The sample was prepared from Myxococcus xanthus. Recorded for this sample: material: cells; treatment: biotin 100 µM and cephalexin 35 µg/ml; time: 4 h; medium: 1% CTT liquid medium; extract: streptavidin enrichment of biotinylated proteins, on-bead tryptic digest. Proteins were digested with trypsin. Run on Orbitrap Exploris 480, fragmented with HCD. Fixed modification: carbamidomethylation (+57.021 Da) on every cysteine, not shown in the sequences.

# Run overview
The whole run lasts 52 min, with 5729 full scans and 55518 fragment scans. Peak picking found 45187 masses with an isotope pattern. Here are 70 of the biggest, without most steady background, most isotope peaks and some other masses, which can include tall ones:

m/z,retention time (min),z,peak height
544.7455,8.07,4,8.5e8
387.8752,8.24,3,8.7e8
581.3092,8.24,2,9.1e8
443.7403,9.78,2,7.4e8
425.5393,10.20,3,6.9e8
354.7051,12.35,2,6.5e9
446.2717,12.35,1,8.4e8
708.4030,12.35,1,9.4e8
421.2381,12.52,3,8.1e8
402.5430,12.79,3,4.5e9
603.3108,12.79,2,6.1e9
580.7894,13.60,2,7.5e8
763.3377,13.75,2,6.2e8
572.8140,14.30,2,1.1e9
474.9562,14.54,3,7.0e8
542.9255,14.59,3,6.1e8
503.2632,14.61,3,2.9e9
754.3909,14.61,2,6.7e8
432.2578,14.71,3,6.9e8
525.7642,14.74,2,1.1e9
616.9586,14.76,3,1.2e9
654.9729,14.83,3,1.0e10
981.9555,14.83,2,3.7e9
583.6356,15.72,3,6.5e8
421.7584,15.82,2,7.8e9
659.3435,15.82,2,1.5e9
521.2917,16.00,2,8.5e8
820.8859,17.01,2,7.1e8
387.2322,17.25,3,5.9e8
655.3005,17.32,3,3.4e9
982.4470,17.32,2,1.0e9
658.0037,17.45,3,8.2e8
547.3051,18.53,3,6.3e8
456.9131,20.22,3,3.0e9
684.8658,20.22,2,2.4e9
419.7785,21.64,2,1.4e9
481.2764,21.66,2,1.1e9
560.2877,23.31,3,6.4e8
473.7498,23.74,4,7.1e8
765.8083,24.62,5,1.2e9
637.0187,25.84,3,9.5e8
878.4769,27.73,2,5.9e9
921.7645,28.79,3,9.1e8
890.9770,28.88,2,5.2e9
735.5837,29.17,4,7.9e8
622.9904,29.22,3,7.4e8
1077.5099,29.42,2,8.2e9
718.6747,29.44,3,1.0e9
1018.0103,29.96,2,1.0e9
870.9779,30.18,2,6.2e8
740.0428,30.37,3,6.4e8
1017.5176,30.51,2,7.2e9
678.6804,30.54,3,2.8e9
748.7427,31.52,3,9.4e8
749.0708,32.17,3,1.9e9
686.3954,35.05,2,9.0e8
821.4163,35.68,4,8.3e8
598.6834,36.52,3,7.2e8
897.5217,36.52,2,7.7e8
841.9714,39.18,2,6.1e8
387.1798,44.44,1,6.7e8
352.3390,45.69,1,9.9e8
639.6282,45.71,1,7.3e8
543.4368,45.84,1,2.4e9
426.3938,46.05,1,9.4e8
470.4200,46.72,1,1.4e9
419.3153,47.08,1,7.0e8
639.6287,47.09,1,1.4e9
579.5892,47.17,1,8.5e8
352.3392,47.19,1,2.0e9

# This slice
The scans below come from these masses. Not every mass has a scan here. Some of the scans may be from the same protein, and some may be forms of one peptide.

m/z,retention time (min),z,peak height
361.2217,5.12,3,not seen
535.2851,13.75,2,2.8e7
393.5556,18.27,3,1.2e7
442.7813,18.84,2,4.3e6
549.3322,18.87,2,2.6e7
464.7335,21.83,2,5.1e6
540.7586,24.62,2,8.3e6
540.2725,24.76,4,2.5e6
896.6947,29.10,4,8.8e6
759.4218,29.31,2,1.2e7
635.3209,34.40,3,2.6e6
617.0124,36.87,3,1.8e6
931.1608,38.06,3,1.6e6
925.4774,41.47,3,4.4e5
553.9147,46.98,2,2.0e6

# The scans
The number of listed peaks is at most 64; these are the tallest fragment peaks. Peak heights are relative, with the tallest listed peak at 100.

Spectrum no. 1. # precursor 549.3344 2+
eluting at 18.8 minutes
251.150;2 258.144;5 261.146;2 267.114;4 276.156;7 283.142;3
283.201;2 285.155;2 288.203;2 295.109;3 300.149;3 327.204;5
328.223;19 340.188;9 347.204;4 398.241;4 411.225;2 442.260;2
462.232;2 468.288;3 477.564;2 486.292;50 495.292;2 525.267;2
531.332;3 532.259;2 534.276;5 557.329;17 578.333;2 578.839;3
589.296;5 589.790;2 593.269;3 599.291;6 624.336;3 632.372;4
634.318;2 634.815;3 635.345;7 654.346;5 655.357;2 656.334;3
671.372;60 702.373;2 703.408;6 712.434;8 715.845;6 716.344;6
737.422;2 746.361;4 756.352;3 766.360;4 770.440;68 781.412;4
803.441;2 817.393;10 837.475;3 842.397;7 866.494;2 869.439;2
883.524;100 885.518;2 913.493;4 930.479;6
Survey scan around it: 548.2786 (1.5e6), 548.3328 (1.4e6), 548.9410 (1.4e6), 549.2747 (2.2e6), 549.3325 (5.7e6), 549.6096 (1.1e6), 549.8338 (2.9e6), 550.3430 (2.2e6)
Likeliest peptide: TIIVNAPIEK - firm
What each peak is:
- y2, 276.156
- y4, 486.292
- y5, 557.329
- y6, 671.372
- y7, 770.440
- y8, 883.524
- b3, 328.223
- y2-18, 258.144
- y6-17, 654.346
- y8-17, 866.494
- internal NAP, 283.142
- internal VNA, 285.155
- internal IVN, 327.204
- internal PIE, 340.188
- internal IVNA, 398.241
- internal APIE, 411.225
Probably mixed in: LTYAEHLAFHDTAR (3+, m/z 548.94): y3 347.204, y4 462.232, y5 599.291, y6 746.361, y7 817.393, y8 930.479

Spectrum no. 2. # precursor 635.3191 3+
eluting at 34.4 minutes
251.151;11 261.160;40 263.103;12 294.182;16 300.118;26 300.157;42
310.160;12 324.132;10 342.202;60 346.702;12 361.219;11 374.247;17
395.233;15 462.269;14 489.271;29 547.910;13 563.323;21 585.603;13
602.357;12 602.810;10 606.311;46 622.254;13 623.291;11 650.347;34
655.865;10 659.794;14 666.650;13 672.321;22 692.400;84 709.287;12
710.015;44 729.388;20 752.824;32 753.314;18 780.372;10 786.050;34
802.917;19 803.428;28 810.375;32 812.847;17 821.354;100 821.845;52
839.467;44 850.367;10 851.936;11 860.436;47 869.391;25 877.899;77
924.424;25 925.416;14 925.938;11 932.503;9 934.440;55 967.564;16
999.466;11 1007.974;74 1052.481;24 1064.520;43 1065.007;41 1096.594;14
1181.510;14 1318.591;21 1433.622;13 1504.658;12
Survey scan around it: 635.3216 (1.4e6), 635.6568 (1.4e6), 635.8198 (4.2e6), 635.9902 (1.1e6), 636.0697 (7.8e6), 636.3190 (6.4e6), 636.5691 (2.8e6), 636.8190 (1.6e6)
Likeliest peptide: SPDFFDVEKFPSITFK - firm
What each peak is:
- y2, 294.182
- y3, 395.233
- y6, 692.400
- y6^2+, 346.702
- y7, 839.467
- y8, 967.564
- y9, 1096.594
- y11^2+, 655.865
- y12^2+, 729.388
- y13^2+, 802.917
- y14^2+, 860.436
- y15^3+, 606.311
- b3, 300.118
- b6, 709.287
- y14-17^2+, 851.936
- internal PDFFD, 622.254
Probably mixed in: ALDILFILHADHEQNCSTTSVR (4+, m/z 635.82): b3 300.157, y3 361.219, y4 462.269, y6 650.347, y7 810.375, y8 924.424, y9 1052.481

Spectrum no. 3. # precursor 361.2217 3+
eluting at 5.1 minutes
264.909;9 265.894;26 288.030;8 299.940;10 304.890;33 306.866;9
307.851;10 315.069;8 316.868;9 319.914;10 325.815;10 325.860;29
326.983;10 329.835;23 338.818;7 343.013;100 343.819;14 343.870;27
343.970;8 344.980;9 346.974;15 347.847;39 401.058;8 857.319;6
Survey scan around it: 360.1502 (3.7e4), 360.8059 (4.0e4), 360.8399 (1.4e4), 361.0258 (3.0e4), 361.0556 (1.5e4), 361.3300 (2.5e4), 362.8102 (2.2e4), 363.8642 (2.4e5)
Likeliest peptide: unknown

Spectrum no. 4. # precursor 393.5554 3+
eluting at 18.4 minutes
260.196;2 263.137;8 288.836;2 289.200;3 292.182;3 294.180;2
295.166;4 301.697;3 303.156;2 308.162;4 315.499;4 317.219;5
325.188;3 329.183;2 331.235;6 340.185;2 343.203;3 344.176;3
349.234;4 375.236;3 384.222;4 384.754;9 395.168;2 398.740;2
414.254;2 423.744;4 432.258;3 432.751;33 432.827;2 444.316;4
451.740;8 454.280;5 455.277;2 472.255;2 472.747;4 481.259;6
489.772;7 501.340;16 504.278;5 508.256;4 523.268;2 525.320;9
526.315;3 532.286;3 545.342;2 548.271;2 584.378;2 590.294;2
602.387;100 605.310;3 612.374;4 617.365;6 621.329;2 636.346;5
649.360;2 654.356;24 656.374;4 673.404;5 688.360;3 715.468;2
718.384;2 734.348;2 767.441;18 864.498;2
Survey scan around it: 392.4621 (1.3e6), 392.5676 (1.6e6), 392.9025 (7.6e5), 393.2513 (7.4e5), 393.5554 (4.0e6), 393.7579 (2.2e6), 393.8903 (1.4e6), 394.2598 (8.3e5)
Likeliest peptide: SLNPLEAHGLK - firm
What each peak is:
- y2, 260.196
- y3, 317.219
- y4, 454.280
- y5, 525.320
- y7, 767.441
- y7^2+, 384.222
- y8, 864.498
- y8^2+, 432.751
- y8^3+, 288.836
- y9^2+, 489.772
- b6, 654.356
- y8-18^2+, 423.744
- y9-17^2+, 481.259
- b6-18, 636.346
- b10-17^2+, 508.256
- internal LNP, 325.188
- internal PLE, 340.185
- internal EAHG, 395.168

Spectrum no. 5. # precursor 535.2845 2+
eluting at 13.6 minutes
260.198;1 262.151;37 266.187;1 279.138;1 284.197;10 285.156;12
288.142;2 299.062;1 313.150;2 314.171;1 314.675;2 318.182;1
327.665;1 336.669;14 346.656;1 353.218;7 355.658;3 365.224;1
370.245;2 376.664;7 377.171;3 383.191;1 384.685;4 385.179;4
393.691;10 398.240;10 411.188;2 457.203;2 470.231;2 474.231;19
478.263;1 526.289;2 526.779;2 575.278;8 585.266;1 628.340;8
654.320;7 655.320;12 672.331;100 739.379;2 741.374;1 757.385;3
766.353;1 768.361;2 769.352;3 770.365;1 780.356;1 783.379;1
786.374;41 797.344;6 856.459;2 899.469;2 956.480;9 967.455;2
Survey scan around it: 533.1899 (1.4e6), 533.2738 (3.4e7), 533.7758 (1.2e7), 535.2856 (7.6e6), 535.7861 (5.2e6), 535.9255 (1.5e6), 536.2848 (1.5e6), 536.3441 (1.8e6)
Likeliest peptide: unidentified

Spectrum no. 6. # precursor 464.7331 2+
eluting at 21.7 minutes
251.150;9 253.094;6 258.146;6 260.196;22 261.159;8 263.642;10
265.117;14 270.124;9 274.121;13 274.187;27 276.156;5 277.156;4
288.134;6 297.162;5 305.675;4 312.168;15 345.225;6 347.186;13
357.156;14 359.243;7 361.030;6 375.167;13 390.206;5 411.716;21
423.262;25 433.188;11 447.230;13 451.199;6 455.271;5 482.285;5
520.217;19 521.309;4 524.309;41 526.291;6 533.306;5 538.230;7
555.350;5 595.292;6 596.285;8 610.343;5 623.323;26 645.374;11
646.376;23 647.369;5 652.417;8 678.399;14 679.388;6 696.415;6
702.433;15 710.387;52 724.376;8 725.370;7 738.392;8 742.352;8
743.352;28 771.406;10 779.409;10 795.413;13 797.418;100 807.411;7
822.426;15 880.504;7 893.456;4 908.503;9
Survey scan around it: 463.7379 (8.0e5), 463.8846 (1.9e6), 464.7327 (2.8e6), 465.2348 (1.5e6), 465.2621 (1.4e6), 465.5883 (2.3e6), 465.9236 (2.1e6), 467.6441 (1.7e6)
Likeliest peptide: MSWTYIK - firm
What each peak is:
- y2, 260.196
- y3, 423.262
- y4, 524.309
- y5, 710.387
- y6, 797.418
- y5-17^2+, 347.186
- y6-18, 779.409
- y6-18^2+, 390.206
- internal SWT-18, 357.156
- internal SWT, 375.167
- internal WTY-18, 433.188
- internal WTY, 451.199
- internal SWTY, 538.230
Probably mixed in: QILFAPDQHLGR (3+, m/z 465.59): y3 345.225, y4 482.285, y5 610.343, y6 725.370, y7 822.426, y8 893.456

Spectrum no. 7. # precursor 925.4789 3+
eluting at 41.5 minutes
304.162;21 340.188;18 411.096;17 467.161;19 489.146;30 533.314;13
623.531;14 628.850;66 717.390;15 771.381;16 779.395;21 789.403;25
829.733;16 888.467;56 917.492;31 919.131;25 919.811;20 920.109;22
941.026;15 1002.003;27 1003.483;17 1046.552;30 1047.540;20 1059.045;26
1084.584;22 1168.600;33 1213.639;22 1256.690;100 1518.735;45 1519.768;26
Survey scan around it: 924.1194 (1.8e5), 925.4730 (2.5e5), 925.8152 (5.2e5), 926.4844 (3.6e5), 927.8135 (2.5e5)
Likeliest peptide: (pyro)-QVAEGALHVPVEGTFPLESIQEALTR - good
What each peak is:
- y6, 717.390
- y8, 917.492
- y9, 1046.552
- y11, 1256.690
- y11^2+, 628.850
- b8, 789.403
- b9, 888.467
- b11, 1084.584
- b12, 1213.639
- b15, 1518.735
- b8-18, 771.381
- precursor-17^3+, 919.811
- internal PLE, 340.188

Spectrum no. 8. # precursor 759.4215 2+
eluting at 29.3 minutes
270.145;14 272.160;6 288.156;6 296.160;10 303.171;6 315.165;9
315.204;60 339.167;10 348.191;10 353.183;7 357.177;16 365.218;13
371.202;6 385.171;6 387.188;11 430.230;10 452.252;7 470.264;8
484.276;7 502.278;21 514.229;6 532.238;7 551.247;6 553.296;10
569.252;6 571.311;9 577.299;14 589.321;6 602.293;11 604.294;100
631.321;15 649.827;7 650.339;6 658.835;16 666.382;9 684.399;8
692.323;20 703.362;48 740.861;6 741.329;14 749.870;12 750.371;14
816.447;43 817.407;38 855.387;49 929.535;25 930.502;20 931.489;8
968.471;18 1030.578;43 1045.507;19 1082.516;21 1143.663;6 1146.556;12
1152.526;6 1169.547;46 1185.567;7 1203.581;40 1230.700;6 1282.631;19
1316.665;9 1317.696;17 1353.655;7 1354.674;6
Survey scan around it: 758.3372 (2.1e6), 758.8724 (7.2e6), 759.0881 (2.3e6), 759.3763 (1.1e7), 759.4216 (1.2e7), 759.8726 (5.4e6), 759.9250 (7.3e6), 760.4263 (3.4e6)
Likeliest peptide: SLSSLTLLVPSDASK - firm
What each peak is:
- y6, 604.294
- y7, 703.362
- y8, 816.447
- y9, 929.535
- y10, 1030.578
- y11, 1143.663
- y12, 1230.700
- b3, 288.156
- b6, 589.321
- b3-18, 270.145
- b4-18, 357.177
- b5-18, 470.264
- b6-18, 571.311
- b7-18, 684.399
Probably mixed in: EALGTDIWEHFAK (2+, m/z 758.87): y3 365.218, y4 502.278, y5 631.321, y8 1045.507, y9 1146.556, b10 1152.526, y10 1203.581, y11 1316.665

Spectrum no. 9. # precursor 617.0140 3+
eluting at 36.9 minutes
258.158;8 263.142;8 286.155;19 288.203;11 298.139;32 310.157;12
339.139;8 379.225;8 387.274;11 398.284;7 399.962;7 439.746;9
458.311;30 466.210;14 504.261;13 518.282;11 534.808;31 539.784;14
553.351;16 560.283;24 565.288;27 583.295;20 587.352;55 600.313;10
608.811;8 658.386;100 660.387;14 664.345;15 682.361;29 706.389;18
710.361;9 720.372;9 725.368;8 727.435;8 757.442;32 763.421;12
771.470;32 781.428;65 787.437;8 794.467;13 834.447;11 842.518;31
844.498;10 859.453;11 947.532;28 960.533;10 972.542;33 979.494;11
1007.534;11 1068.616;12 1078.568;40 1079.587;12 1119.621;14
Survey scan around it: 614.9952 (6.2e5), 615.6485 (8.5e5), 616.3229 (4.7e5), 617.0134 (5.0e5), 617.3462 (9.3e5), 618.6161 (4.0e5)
Likeliest peptide: EK(bio)VVVPEALAEAVIR - tentative
What each peak is:
- y2, 288.203
- y3, 387.274
- y4, 458.311
- y5, 587.352
- y6, 658.386
- y7, 771.470
- y8, 842.518
- y10, 1068.616
- y10^2+, 534.808
- b3, 583.295
- b4, 682.361
- b5, 781.428
- b6^2+, 439.746
- b7, 1007.534
- b7^2+, 504.261
- b8, 1078.568
- b8^2+, 539.784
- b2-18, 466.210
- b3-18, 565.288
- b4-18, 664.345
- b5-18, 763.421
- internal PEA, 298.139

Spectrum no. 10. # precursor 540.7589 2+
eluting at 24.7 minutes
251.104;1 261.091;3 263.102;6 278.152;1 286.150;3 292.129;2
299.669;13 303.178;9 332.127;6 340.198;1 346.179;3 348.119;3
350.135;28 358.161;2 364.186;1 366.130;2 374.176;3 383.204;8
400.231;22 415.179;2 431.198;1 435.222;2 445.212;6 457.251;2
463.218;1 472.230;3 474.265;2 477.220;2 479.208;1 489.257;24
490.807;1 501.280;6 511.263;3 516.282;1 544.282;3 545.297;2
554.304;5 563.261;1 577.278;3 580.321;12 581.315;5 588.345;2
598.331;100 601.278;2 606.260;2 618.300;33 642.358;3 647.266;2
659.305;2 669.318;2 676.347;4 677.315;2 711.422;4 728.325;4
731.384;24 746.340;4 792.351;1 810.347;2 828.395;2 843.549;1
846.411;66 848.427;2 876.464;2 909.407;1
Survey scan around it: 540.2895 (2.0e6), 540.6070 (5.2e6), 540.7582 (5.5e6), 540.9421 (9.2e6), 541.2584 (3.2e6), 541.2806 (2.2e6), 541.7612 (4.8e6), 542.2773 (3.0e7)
Likeliest peptide: SFDIEWGAR - firm
What each peak is:
- y3, 303.178
- y4, 489.257
- y5, 618.300
- y6, 731.384
- y7, 846.411
- b3, 350.135
- b4, 463.218
- y3-17, 286.150
- y4-17, 472.230
- y5-17, 601.278
- y7-18, 828.395
- b3-18, 332.127
- b4-18, 445.212
- a4, 435.222
- internal FD, 263.102
- internal DIE, 358.161
Probably mixed in: LMEAVDSYIPTPQR (3+, m/z 540.61): b3 374.176, y3 400.231, y4 501.280, b5 544.282, y5 598.331, b6 659.305, b7 746.340, b8 909.407

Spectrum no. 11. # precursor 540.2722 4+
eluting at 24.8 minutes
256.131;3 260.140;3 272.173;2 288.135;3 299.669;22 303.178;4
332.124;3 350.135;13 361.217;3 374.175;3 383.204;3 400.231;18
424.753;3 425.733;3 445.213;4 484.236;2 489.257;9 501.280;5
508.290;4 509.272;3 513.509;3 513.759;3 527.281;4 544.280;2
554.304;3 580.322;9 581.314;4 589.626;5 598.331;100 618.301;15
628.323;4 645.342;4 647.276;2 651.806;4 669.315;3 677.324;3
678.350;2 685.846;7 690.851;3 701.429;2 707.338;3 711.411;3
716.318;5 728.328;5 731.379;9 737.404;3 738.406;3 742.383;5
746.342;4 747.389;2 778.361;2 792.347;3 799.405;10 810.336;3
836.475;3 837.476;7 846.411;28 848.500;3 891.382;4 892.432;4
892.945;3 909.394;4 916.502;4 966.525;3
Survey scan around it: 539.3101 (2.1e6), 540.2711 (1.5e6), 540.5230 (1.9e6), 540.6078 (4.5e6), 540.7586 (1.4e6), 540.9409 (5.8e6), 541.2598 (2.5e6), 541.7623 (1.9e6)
Likeliest peptide: ATTTWNIDTTHSAIHFSVR - good
What each peak is:
- y3, 361.217
- y4, 508.290
- y5, 645.342
- y8, 916.502
- y9^2+, 527.281
- y11^2+, 628.323
- y12^2+, 685.846
- y13^2+, 742.383
- y14^2+, 799.405
- y15^2+, 892.432
- y12-17^2+, 677.324
- b3-18, 256.131
Probably mixed in: LMEAVDSYIPTPQR (3+, m/z 540.61): y2 303.178, b3 374.175, y3 400.231, b4 445.213, b5 544.280, y5 598.331, y6 711.411, b8 909.394

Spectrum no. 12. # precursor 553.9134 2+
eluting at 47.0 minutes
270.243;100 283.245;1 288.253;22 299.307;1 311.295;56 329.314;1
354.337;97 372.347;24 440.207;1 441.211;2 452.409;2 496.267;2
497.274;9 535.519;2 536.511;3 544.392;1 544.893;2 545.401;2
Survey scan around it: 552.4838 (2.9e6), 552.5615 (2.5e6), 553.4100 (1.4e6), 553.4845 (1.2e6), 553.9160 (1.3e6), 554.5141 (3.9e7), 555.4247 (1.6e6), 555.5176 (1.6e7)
Likeliest peptide: no confident match

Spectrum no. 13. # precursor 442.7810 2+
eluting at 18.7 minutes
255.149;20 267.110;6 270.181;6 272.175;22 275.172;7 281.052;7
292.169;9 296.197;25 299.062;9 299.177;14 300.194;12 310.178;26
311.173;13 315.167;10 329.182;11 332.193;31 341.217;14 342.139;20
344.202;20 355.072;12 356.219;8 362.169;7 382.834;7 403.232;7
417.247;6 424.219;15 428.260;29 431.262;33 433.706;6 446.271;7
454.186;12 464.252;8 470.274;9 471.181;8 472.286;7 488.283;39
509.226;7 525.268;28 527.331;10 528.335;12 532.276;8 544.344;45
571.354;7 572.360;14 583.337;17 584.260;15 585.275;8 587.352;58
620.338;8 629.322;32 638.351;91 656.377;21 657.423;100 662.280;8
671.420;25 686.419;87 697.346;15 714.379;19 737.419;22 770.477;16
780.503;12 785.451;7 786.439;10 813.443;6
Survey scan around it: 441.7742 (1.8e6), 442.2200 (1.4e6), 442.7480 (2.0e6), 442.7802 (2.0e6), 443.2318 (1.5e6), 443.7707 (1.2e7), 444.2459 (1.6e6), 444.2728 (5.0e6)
Likeliest peptide: NIILVGAGK - firm
What each peak is:
- y3, 275.172
- y4, 332.193
- y5, 431.262
- y6, 544.344
- y7, 657.423
- b3, 341.217
- y4-17, 315.167
Probably mixed in: FVLTNYK (2+, m/z 442.75): y2 310.178, y3 424.219, y4 525.268, y5 638.351, y6 737.419

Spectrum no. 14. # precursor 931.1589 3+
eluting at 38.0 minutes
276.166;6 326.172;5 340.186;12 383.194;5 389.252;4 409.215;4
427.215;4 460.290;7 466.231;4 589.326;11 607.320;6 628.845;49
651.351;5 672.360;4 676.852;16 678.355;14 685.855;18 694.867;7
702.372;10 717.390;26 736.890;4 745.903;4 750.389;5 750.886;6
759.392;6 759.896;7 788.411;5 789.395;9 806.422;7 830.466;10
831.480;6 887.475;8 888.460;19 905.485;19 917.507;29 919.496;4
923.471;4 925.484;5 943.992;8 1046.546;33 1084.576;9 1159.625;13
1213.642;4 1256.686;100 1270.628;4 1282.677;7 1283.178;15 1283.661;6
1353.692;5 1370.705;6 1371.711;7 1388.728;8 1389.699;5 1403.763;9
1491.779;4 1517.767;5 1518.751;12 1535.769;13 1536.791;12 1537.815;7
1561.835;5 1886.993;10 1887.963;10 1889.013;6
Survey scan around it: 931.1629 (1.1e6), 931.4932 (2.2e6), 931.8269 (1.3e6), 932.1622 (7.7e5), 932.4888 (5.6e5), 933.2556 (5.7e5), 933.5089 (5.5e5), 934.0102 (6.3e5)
Against scan 7, the neutral mass is about 17.04 Da heavier. The peaks in common include that scan's y6, y8, y9, y11 and y11^2+. Moved by the same mass: scan 7's b15 to 1535.769.
Likeliest peptide: QVAEGALHVPVEGTFPLESIQEALTR - firm
What each peak is:
- y2, 276.166
- y3, 389.252
- y4, 460.290
- y5, 589.326
- y6, 717.390
- y7, 830.466
- y8, 917.507
- y9, 1046.546
- y10, 1159.625
- y11, 1256.686
- y11^2+, 628.845
- y12, 1403.763
- y12^2+, 702.372
- y14, 1561.835
- y17, 1886.993
- y17^2+, 943.992
- y24^2+, 1282.677
- b8, 806.422
- b9, 905.485
- b14, 1388.728
- b14^2+, 694.867
- b15, 1535.769
- b7-18, 651.351
- b8-18, 788.411
- b8-17, 789.395
- b9-18, 887.475
- b9-17, 888.460
- b11-17, 1084.576
- b12-17, 1213.642
- b12-17^2+, 607.320
- b13-17, 1270.628
- b14-18, 1370.705
- b14-17, 1371.711
- b14-18^2+, 685.855
- b15-18, 1517.767
- b15-17, 1518.751
- b15-18^2+, 759.392
- b15-17^2+, 759.896
- precursor-17^3+, 925.484
- internal PVE, 326.172
- internal PLE, 340.186
- internal PVEG, 383.194
- y24^2+ iso1, 1283.178

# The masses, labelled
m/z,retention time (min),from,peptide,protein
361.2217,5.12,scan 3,no label,-
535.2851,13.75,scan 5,no label,-
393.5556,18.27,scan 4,SLNPLEAHGLK,apbC
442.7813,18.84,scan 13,NIILVGAGK,apbC
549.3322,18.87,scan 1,TIIVNAPIEK,Cyclase/dehydrase (Q1D3Z8)
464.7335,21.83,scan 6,MSWTYIK,Cyclase/dehydrase (Q1D3Z8)
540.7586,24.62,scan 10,SFDIEWGAR,apbC
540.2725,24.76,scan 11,ATTTWNIDTTHSAIHFSVR,YceI-like family protein (Q1D495)
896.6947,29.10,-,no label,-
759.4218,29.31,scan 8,SLSSLTLLVPSDASK,"2-hydroxyhepta-2,4-diene-1,7-dioate isomerase (A0AAE6G4K1)"
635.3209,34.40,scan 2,SPDFFDVEKFPSITFK,YceI-like family protein (Q1D495)
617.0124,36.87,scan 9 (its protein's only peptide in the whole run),EK(bio)VVVPEALAEAVIR (only a guess),"Tetratricopeptide repeat protein (A0A4Y6AFS0), if the peptide is right (rests on one peptide)"
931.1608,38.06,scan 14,QVAEGALHVPVEGTFPLESIQEALTR,enoyl-[acyl-carrier-protein] reductase (Q1DE16)
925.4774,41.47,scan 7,(pyro)-QVAEGALHVPVEGTFPLESIQEALTR,enoyl-[acyl-carrier-protein] reductase (Q1DE16)
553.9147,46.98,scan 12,no label,-

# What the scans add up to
- Scans 1 and 6: 2 peptides of Cyclase/dehydrase (MXAN_4454, Q1D3Z8). These scans cover residues 7-16 and 73-79 of its 141 residues.
- Scans 2 and 11: 2 peptides of YceI-like family protein (MXAN_4355, Q1D495). These scans cover residues 2-20 and 72-87 of its 182 residues.
- Scans 4, 10 and 13: 3 peptides of Iron-sulfur cluster carrier protein (apbC, A0A4Y6CAK1). These scans cover residues 73-81, 100-108 and 161-171 of its 361 residues.